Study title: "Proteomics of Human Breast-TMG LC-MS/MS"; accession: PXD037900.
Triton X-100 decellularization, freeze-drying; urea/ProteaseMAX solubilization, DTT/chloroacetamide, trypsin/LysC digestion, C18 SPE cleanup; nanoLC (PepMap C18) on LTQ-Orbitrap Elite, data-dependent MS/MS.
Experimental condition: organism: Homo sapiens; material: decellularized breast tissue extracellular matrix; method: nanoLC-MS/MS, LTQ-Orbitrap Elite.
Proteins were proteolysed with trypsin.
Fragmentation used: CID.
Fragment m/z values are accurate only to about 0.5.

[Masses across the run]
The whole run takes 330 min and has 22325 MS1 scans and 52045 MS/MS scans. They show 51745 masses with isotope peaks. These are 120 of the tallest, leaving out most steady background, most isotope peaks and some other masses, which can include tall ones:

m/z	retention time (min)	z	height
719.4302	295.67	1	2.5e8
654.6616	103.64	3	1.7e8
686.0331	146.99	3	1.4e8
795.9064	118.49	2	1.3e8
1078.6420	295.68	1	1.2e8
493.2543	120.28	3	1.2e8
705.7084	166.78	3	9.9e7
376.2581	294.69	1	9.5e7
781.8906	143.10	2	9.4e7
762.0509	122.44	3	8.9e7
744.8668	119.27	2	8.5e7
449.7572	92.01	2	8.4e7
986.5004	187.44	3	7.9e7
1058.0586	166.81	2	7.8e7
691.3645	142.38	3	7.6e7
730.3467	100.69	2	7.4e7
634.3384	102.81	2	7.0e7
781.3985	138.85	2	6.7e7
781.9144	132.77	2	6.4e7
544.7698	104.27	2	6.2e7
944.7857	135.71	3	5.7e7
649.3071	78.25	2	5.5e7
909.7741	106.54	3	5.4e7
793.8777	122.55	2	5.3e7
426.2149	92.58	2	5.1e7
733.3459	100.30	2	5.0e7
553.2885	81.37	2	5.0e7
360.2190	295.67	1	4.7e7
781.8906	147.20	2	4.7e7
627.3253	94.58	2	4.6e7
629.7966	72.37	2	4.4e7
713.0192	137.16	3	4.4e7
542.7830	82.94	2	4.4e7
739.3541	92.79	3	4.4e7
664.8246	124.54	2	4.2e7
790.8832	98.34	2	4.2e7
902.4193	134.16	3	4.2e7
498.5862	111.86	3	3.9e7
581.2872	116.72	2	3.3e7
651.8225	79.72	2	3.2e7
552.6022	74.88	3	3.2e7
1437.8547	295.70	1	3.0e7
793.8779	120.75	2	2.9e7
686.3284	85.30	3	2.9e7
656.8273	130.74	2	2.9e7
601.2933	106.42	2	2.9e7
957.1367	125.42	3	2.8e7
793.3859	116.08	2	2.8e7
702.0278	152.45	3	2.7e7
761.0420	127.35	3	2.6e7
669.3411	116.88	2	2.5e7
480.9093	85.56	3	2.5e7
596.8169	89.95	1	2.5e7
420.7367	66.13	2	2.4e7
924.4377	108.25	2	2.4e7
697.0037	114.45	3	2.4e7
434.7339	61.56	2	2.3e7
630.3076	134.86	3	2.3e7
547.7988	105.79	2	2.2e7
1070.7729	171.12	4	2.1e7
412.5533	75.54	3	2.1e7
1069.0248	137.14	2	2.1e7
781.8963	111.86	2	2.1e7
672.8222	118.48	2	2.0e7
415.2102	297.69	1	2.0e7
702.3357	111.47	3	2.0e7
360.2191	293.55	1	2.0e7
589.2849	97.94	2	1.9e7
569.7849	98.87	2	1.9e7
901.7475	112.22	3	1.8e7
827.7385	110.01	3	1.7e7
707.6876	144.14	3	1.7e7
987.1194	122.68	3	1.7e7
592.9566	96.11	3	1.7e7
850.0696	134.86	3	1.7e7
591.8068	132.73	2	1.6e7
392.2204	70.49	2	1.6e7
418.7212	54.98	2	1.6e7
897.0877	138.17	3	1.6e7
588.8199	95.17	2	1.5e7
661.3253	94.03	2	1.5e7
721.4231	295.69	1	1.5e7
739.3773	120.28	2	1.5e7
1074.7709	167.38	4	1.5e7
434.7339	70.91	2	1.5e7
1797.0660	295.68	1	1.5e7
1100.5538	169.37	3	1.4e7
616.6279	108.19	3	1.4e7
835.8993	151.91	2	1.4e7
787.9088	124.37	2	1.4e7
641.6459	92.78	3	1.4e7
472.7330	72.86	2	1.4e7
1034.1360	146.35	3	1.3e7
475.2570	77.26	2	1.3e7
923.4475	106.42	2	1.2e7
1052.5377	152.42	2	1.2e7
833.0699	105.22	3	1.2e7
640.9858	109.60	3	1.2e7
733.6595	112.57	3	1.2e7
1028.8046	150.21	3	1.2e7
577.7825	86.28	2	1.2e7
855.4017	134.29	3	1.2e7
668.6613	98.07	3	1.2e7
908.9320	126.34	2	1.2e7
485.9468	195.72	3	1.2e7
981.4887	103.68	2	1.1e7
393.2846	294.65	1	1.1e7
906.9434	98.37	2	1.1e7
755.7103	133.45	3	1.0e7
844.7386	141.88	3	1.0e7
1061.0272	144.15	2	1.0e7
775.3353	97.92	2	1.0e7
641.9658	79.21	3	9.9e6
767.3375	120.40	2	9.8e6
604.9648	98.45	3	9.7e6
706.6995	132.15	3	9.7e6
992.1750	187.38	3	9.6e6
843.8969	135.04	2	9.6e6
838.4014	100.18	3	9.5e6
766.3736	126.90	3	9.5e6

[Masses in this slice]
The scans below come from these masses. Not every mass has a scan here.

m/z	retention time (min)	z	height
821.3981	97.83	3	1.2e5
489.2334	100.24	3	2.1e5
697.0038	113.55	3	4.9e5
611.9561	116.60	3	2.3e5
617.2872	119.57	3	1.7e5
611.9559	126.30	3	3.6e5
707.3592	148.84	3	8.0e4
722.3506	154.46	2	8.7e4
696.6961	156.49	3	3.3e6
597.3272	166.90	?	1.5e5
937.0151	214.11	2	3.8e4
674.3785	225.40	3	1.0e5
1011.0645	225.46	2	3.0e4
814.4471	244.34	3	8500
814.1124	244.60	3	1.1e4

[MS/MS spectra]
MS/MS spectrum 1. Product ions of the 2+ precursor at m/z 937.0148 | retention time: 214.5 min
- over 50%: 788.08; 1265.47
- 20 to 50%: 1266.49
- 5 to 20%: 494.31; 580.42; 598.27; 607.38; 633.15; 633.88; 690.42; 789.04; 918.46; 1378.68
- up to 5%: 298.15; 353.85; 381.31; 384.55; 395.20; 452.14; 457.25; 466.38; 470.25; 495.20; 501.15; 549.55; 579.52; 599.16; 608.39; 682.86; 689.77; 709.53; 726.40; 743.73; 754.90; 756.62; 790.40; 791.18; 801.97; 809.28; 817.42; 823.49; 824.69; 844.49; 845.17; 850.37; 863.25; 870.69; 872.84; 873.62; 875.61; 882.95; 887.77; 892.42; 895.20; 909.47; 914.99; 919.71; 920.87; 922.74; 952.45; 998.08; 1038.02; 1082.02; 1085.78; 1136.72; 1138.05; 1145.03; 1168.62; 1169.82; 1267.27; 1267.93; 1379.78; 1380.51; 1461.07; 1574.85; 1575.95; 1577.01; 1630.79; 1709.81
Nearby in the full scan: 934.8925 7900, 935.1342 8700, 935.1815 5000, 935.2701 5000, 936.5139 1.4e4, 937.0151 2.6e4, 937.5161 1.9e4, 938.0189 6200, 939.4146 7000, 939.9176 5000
Fragment annotation: {"1265.47": "y11+", "1378.68": "y12+", "788.08": "y14++", "494.31": "b5+", "607.38": "b6+", "466.38": "a5+", "495.20": "b5+ isotope", "608.39": "b6+ isotope", "1266.49": "y11+ isotope", "1379.78": "y12+ isotope"}
Top candidate: ALIPVLPPADEFGYTIR at M+1
Confidence: almost certain, 99%
Alternative assignments: none

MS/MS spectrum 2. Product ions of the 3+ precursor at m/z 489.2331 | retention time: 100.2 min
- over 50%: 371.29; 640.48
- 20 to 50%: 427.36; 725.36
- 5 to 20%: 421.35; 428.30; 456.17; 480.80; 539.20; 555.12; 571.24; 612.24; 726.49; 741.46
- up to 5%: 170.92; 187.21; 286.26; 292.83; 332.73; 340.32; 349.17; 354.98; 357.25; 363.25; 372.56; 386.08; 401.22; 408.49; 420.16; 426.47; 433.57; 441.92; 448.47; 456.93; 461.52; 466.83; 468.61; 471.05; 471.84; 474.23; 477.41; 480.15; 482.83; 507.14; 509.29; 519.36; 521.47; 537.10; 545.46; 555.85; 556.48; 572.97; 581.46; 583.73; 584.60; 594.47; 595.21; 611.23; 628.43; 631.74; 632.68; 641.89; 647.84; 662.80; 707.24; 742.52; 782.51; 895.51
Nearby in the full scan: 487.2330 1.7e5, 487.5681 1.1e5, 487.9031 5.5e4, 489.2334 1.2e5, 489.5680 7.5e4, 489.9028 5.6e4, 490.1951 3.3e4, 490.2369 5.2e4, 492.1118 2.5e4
Fragment annotation: {"474.23": "y4+", "571.24": "y5+", "628.43": "y6+", "741.46": "y7+", "371.29": "y7++", "640.48": "y13++", "187.21": "b2+", "612.24": "b7+", "725.36": "b8+", "895.51": "b10+", "611.23": "y6-NH3+", "456.17": "y9++ or y4-H2O+", "555.12": "b6+ or y11++", "726.49": "b8+ isotope", "742.52": "y7+ isotope"}
Top candidate: GEP[+15.9949]GPTGLP[+15.9949]GPP[+15.9949]GER
Confidence: more likely than not, 75%
Alternative assignments: something else (less likely, 25%)

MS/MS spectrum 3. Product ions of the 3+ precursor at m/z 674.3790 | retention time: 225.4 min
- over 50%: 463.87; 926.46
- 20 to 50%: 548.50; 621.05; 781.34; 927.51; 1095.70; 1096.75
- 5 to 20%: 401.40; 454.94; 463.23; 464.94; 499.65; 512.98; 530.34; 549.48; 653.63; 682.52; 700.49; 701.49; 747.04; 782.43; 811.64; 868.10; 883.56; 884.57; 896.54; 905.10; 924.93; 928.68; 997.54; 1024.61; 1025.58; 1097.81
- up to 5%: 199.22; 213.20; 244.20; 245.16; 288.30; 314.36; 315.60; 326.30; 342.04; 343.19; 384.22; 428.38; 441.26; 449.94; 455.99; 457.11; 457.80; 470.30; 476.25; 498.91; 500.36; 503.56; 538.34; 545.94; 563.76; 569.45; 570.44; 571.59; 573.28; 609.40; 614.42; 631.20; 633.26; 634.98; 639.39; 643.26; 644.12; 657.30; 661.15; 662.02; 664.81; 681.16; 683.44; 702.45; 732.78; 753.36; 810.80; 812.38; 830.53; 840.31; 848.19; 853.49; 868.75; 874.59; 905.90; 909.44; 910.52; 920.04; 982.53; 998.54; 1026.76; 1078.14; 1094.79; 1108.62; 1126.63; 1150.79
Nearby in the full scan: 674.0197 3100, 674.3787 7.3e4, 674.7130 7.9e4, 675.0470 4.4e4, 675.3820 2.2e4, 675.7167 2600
Fragment annotation: {"288.30": "y2+", "401.40": "y3+", "530.34": "y4+", "700.49": "y6+", "926.46": "y8+", "463.87": "y8++", "997.54": "y9+", "499.65": "y9++", "621.05": "y11++", "905.10": "y16++", "213.20": "b2+", "326.30": "b3+", "441.26": "b4+", "569.45": "b5+", "896.54": "b8+", "1024.61": "b9+", "1095.70": "b10+", "548.50": "b10++", "927.51": "y8+ isotope", "998.54": "y9+ isotope"}
Top candidate: VIIDQIVDQAPEGLELLR
Confidence: almost certain, 99%
Alternative assignments: none

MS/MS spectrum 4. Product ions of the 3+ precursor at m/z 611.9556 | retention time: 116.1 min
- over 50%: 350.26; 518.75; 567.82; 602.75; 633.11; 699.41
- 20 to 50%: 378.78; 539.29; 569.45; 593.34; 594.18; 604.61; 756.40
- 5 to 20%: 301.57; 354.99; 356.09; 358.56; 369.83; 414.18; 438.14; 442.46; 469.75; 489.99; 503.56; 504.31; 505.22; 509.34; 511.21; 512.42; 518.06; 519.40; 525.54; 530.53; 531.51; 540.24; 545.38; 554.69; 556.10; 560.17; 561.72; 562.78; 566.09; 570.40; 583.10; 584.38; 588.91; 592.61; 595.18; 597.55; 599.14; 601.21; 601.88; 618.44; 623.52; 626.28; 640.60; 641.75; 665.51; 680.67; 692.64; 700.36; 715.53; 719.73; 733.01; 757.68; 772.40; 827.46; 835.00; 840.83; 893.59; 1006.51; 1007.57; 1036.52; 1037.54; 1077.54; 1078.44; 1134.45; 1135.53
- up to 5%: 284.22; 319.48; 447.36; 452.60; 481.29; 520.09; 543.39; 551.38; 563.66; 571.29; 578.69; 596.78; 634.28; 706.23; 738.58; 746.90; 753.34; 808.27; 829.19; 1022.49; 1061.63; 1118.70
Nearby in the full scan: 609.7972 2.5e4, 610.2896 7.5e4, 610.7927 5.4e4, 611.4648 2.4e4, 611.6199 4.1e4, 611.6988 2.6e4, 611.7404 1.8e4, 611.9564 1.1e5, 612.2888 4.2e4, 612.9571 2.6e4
Fragment annotation: none
Top candidate: unidentified

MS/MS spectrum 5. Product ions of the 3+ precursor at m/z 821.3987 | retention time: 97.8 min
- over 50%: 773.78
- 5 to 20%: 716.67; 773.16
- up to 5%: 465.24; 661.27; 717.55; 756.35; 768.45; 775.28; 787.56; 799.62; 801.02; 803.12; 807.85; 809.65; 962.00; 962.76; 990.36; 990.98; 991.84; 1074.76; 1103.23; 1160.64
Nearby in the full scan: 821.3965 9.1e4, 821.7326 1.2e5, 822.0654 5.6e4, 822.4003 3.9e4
Fragment annotation: none
Top candidate: unassigned

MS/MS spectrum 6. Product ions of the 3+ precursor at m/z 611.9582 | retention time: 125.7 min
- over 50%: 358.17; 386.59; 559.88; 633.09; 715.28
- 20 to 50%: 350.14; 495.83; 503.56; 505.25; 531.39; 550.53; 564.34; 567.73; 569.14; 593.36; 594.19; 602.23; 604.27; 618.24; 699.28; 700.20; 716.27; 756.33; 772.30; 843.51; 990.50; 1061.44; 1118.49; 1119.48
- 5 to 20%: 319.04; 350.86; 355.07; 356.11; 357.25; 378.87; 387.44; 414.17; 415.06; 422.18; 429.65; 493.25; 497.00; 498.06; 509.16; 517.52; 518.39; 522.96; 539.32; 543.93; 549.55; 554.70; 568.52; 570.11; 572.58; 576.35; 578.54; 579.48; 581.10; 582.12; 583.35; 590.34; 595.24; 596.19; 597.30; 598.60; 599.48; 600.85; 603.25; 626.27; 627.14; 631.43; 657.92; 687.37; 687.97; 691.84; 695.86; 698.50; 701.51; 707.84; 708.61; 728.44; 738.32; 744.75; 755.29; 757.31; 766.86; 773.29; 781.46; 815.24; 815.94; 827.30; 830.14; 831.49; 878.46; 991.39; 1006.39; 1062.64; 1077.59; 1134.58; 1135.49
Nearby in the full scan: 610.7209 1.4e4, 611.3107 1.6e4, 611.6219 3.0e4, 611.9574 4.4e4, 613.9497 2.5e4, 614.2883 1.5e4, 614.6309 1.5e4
Fragment annotation: none
Top candidate: none found

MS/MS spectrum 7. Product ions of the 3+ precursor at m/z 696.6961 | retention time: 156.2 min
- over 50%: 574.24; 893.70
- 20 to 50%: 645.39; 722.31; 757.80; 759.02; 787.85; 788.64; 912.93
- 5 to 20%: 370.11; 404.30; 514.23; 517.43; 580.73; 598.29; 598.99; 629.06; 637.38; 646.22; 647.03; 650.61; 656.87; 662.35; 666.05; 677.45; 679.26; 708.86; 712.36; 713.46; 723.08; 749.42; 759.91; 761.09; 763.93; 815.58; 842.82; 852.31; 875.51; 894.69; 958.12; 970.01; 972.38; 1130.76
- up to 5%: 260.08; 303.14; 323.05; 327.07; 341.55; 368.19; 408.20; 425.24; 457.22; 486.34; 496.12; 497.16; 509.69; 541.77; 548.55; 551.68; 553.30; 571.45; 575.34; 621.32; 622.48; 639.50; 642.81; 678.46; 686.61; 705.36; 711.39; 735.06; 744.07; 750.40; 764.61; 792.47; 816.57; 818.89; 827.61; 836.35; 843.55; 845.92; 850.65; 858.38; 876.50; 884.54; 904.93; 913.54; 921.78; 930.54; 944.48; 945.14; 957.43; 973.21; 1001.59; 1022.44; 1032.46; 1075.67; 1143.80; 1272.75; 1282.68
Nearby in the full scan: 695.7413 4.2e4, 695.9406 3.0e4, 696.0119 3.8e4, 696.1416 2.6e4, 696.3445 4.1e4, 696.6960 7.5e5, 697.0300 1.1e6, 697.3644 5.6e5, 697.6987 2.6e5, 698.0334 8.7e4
Fragment annotation: {"303.14": "y3+", "404.30": "y4+", "517.43": "y5+", "574.24": "y6+", "645.39": "y7+", "815.58": "y9+", "598.29": "y13++", "662.35": "y15++", "787.85": "y18++", "852.31": "y19++", "514.23": "b6+", "571.45": "b7+", "637.38": "b15++", "666.05": "b16++", "722.31": "b17++", "757.80": "b18++", "893.70": "b21++", "368.19": "b5-H2O+", "553.30": "b7-H2O+", "912.93": "b22-H2O++", "842.82": "b20++ or y19-H2O++", "575.34": "y6+ isotope", "646.22": "y7+ isotope", "816.57": "y9+ isotope"}
Top candidate: GSP[+15.9949]GAQGPPGAP[+15.9949]GPLGIAGITGAR
Confidence: more likely than not, 75%
Alternative assignments: something else (less likely, 25%)

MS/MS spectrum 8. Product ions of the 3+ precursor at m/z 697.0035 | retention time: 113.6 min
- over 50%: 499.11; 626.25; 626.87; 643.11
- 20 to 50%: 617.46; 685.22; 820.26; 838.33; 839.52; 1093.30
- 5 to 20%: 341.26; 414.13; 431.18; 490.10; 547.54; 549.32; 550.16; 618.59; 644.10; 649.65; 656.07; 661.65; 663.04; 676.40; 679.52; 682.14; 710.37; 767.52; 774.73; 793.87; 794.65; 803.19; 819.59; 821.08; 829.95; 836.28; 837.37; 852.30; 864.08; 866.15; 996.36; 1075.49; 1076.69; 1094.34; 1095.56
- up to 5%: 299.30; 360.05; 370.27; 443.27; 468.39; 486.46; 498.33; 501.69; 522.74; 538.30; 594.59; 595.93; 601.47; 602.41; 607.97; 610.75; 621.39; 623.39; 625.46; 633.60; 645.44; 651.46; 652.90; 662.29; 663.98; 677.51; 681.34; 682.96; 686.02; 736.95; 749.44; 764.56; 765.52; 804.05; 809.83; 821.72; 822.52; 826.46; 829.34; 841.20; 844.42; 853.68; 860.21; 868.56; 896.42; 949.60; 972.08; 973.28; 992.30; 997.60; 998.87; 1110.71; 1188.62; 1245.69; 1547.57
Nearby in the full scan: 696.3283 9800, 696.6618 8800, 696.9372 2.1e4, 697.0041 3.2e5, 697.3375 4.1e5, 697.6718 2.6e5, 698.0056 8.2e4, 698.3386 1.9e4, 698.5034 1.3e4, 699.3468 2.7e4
Fragment annotation: {"360.05": "y3+", "431.18": "y4+", "826.46": "y8+", "996.36": "y10+", "499.11": "y10++", "549.32": "y11++", "626.25": "y13++", "661.65": "y14++", "1547.57": "y17+", "774.73": "y17++", "803.19": "y18++", "838.33": "b11+", "992.30": "b13+", "1093.30": "b14+", "547.54": "b14++", "829.95": "b20++", "617.46": "y13-H2O++", "820.26": "b11-H2O+", "821.08": "b11-H2O+ isotope", "839.52": "b11+ isotope", "1094.34": "b14+ isotope"}
Top candidate: GSPGADGPAGAPGTP[+15.9949]GPQGIAGQR
Confidence: more likely than not, 75%
Alternative assignments: something else (less likely, 25%)

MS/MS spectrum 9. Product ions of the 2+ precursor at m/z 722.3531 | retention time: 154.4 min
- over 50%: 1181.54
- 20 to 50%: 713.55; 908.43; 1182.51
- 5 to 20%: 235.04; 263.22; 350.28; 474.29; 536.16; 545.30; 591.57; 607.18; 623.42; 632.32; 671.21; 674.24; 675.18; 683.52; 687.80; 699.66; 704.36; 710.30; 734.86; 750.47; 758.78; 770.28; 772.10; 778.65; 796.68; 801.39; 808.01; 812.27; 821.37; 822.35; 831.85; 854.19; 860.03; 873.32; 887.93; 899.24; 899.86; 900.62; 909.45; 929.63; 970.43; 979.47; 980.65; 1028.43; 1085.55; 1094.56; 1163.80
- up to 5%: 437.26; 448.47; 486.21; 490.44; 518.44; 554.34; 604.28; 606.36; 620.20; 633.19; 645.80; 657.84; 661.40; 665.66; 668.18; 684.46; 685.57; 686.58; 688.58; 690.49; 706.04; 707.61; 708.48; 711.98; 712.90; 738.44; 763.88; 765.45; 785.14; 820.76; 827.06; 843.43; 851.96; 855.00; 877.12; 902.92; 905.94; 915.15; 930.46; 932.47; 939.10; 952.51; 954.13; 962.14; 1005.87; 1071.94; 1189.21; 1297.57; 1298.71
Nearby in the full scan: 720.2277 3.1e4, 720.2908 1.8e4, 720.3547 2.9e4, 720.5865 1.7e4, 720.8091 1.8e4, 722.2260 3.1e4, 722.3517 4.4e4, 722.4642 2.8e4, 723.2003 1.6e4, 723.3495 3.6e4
Fragment annotation: {"474.29": "y4+", "545.30": "y5+", "674.24": "y6+", "821.37": "y7+", "908.43": "y8+", "979.47": "y9+", "1094.56": "y10+", "1181.54": "y11+", "263.22": "b2+", "350.28": "b3+", "536.16": "b5+", "770.28": "b7+", "970.43": "b9+", "1085.55": "b10+", "1297.57": "b12+", "235.04": "a2+", "437.26": "a4+", "713.55": "parent-H2O++", "675.18": "y6+ isotope", "822.35": "y7+ isotope", "909.45": "y8+ isotope", "980.65": "y9+ isotope", "1182.51": "y11+ isotope"}
Top candidate: YVSDASFEADVLK
Confidence: almost certain, 99%
Alternative assignments: none

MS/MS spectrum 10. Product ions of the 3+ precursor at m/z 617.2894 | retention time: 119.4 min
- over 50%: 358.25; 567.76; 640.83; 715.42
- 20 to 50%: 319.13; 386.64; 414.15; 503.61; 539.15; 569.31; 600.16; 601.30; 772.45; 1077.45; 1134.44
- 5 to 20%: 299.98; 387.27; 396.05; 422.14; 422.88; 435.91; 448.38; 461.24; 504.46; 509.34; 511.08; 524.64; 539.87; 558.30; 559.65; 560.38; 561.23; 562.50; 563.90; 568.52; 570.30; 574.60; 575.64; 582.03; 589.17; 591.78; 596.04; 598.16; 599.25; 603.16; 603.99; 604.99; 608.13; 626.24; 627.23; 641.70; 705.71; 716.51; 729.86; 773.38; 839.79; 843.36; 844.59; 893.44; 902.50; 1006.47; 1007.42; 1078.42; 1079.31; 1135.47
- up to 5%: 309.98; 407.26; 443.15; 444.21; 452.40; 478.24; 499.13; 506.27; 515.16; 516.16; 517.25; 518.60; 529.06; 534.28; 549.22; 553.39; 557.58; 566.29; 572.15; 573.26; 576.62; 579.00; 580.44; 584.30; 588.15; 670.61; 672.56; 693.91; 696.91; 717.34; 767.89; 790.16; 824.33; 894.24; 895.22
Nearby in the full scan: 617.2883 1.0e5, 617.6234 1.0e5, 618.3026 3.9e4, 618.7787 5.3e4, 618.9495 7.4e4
Fragment annotation: none
Top candidate: no confident match

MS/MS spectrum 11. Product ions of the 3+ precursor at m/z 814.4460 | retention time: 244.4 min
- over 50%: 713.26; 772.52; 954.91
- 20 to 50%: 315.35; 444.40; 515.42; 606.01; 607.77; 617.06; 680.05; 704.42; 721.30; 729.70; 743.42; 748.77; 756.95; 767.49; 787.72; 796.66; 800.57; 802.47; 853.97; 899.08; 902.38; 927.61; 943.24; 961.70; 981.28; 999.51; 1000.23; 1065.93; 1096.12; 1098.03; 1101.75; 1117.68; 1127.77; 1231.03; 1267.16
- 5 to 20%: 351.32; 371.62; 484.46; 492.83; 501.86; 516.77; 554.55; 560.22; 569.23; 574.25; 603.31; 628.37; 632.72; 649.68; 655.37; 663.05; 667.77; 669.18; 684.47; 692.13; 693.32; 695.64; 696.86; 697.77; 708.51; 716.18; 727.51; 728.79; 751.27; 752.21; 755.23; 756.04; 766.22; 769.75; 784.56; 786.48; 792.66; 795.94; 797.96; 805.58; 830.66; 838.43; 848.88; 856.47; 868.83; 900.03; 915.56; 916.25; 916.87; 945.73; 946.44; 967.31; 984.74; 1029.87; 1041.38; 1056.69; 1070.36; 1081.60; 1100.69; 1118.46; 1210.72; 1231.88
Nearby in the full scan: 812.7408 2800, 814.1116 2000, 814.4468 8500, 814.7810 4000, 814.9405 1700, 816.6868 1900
Fragment annotation: {"315.35": "y3+", "444.40": "y4+", "515.42": "y5+", "800.57": "y8+", "915.56": "y9+", "1117.68": "y11+", "927.61": "b10+", "1210.72": "b13+", "606.01": "b13++", "713.26": "b15++", "999.51": "b21++", "1100.69": "y11-NH3+", "954.91": "b20-H2O++"}
Top candidate: TALQNAASVAGLILTTDATIAEAPK at M+1
Confidence: almost certain, 99%
Alternative assignments: none

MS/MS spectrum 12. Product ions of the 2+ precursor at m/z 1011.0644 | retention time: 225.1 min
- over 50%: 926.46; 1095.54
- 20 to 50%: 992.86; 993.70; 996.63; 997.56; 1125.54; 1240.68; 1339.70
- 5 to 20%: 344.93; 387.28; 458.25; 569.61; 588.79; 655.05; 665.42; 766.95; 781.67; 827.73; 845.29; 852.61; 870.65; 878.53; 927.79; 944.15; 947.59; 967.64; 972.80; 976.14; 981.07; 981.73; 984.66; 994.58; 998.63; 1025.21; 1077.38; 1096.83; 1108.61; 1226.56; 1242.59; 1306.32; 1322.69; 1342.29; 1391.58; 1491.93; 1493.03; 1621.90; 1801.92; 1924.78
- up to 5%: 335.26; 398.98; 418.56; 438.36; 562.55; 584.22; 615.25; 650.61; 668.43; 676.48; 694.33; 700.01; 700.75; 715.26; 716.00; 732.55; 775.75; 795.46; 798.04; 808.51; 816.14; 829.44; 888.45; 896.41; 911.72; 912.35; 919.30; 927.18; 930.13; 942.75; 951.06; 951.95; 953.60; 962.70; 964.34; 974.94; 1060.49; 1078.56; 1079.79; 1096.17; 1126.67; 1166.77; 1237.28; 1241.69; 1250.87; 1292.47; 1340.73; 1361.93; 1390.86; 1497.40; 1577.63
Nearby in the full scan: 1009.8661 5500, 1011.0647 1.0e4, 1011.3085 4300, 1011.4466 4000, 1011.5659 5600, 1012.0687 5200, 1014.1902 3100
Same neutral mass as scan 3, in a different charge state and at about the same time. Shared peaks include scan 3's b8+, b10+, y8+ and y9+.
Fragment annotation: {"829.44": "y7+", "926.46": "y8+", "997.56": "y9+", "1125.54": "y10+", "1240.68": "y11+", "1339.70": "y12+", "896.41": "b8+", "1095.54": "b10+", "1491.93": "b14+", "1108.61": "y10-NH3+", "1322.69": "y12-NH3+", "665.42": "b6-NH3+", "878.53": "b8-H2O+", "1077.38": "b10-H2O+", "996.63": "a9+", "998.63": "y9+ isotope", "1126.67": "y10+ isotope", "1241.69": "y11+ isotope", "1340.73": "y12+ isotope"}
Top candidate: VIIDQIVDQAPEGLELLR
Confidence: almost certain, 99%
Alternative assignments: none

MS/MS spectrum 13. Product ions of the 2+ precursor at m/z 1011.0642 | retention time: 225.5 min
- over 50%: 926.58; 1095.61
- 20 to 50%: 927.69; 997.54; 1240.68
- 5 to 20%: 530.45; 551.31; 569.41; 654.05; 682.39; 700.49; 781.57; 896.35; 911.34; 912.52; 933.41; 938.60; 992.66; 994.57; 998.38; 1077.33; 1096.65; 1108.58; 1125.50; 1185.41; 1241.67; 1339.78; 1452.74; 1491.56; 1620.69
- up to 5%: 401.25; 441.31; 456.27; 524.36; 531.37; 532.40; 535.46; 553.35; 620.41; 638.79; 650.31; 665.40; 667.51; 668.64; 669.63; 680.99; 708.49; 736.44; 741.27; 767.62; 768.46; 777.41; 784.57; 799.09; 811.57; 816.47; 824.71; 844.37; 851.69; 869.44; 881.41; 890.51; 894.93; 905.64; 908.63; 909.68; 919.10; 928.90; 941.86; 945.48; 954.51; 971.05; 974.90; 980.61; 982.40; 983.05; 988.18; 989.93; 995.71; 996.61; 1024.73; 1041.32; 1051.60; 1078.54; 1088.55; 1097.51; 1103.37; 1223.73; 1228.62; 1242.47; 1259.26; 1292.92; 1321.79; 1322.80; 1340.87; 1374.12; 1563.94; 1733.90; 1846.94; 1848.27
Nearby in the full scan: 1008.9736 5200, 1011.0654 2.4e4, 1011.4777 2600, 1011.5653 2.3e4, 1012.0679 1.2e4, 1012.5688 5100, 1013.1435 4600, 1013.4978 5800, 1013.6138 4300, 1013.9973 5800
Same precursor as scan 12 and at about the same time. Recurring here: that scan's b10+, b14+, y8+, y9+, y10+, y11+ and y12+.
Fragment annotation: {"401.25": "y3+", "530.45": "y4+", "700.49": "y6+", "926.58": "y8+", "997.54": "y9+", "1125.50": "y10+", "1240.68": "y11+", "1339.78": "y12+", "1452.74": "y13+", "441.31": "b4+", "569.41": "b5+", "682.39": "b6+", "781.57": "b7+", "1024.73": "b9+", "1095.61": "b10+", "1491.56": "b14+", "1733.90": "b16+", "1846.94": "b17+", "811.57": "y7-H2O+", "980.61": "y9-NH3+", "1108.58": "y10-NH3+", "1223.73": "y11-NH3+", "1563.94": "y14-NH3+", "551.31": "b5-H2O+", "665.40": "b6-NH3+", "531.37": "y4+ isotope", "927.69": "y8+ isotope", "998.38": "y9+ isotope", "1096.65": "b10+ isotope", "1241.67": "y11+ isotope", "1340.87": "y12+ isotope"}
Top candidate: VIIDQIVDQAPEGLELLR
Confidence: almost certain, 99%
Alternative assignments: none

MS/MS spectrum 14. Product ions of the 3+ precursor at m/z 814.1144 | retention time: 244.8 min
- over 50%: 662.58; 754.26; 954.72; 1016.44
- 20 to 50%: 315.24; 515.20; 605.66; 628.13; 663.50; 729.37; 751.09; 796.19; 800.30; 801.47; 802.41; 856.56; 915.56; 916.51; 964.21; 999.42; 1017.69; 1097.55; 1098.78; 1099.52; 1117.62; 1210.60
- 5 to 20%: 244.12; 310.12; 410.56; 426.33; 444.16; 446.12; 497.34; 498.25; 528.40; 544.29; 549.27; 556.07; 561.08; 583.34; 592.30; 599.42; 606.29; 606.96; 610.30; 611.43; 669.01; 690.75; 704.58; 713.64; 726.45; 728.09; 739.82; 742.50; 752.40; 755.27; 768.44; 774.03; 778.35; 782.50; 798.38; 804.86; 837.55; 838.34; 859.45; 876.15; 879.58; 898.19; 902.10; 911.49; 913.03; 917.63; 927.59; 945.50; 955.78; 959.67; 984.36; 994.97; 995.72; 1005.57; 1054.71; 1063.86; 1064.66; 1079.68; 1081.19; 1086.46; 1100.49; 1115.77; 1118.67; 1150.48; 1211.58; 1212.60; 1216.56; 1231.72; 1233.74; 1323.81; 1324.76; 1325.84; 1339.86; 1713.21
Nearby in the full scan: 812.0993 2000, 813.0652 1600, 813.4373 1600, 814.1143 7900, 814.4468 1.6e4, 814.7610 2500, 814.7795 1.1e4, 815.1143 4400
Fragment annotation: {"244.12": "y2+", "315.24": "y3+", "444.16": "y4+", "515.20": "y5+", "628.13": "y6+", "729.37": "y7+", "800.30": "y8+", "915.56": "y9+", "1016.44": "y10+", "1117.62": "y11+", "528.40": "b5+", "599.42": "b6+", "927.59": "b10+", "984.36": "b11+", "1097.55": "b12+", "549.27": "b12++", "1210.60": "b13+", "605.66": "b13++", "1323.81": "b14+", "662.58": "b14++", "1063.86": "b22++", "1099.52": "b23++", "426.33": "y4-H2O+", "497.34": "y5-H2O+", "498.25": "y5-NH3+", "610.30": "y6-H2O+", "611.43": "y6-NH3+", "782.50": "y8-H2O+", "606.96": "y12-H2O++", "838.34": "b9-H2O+", "754.26": "b16-H2O++", "954.72": "b20-H2O++", "1054.71": "b22-H2O++", "856.56": "b18++ or b9+", "999.42": "y10-NH3+ or b21++", "801.47": "y8+ isotope", "916.51": "y9+ isotope", "1118.67": "y11+ isotope", "1211.58": "b13+ isotope", "1324.76": "b14+ isotope"}
Top candidate: TALQNAASVAGLILTTDATIAEAPK
Confidence: almost certain, 99%
Alternative assignments: none

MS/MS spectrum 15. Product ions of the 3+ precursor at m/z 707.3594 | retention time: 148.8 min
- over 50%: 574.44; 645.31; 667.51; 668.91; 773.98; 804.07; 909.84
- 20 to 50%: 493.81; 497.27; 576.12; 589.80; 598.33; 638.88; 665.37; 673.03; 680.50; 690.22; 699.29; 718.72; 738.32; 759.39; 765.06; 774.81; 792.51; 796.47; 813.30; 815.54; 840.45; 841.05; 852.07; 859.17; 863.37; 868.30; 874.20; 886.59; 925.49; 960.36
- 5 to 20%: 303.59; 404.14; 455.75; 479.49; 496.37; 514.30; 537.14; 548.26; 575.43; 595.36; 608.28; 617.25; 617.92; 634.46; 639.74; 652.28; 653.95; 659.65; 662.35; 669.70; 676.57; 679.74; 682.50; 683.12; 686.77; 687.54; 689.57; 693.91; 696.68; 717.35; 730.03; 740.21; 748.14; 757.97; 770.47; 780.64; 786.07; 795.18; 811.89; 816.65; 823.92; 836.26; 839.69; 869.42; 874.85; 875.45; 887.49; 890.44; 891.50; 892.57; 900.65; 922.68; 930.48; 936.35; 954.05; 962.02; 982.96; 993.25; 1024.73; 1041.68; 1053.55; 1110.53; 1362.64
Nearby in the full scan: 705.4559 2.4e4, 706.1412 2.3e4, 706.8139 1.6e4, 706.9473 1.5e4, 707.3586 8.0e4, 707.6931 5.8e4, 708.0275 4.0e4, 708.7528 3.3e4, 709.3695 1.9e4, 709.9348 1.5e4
Fragment annotation: {"404.14": "y4+", "574.44": "y6+", "645.31": "y7+", "815.54": "y9+", "598.33": "y13++", "662.35": "y15++", "804.07": "y18++", "868.30": "y19++", "514.30": "b6+", "925.49": "b11+", "548.26": "b13++", "1362.64": "b16+", "773.98": "b18++", "909.84": "b21++", "497.27": "b6-NH3+", "765.06": "b18-H2O++", "859.17": "b20++ or y19-H2O++", "575.43": "y6+ isotope", "816.65": "y9+ isotope"}
Top candidate: GSP[+15.9949]GAQGP[+15.9949]P[+15.9949]GAP[+15.9949]GPLGIAGITGAR
Confidence: more likely than not, 70%
Alternative assignments: something else (less likely, 30%)

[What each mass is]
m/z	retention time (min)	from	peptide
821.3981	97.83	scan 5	no label
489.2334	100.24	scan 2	GEP[+15.9949]GPTGLP[+15.9949]GPP[+15.9949]GER (uncertain)
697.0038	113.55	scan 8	GSPGADGPAGAPGTP[+15.9949]GPQGIAGQR (uncertain)
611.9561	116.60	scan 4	no label
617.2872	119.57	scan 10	no label
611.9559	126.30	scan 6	no label
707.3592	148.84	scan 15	GSP[+15.9949]GAQGP[+15.9949]P[+15.9949]GAP[+15.9949]GPLGIAGITGAR (uncertain)
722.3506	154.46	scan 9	YVSDASFEADVLK
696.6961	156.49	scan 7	GSP[+15.9949]GAQGPPGAP[+15.9949]GPLGIAGITGAR (uncertain)
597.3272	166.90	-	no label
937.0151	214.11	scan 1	ALIPVLPPADEFGYTIR at M+1
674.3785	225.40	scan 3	VIIDQIVDQAPEGLELLR
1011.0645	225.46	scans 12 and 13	VIIDQIVDQAPEGLELLR
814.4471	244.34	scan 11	TALQNAASVAGLILTTDATIAEAPK at M+1
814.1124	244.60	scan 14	TALQNAASVAGLILTTDATIAEAPK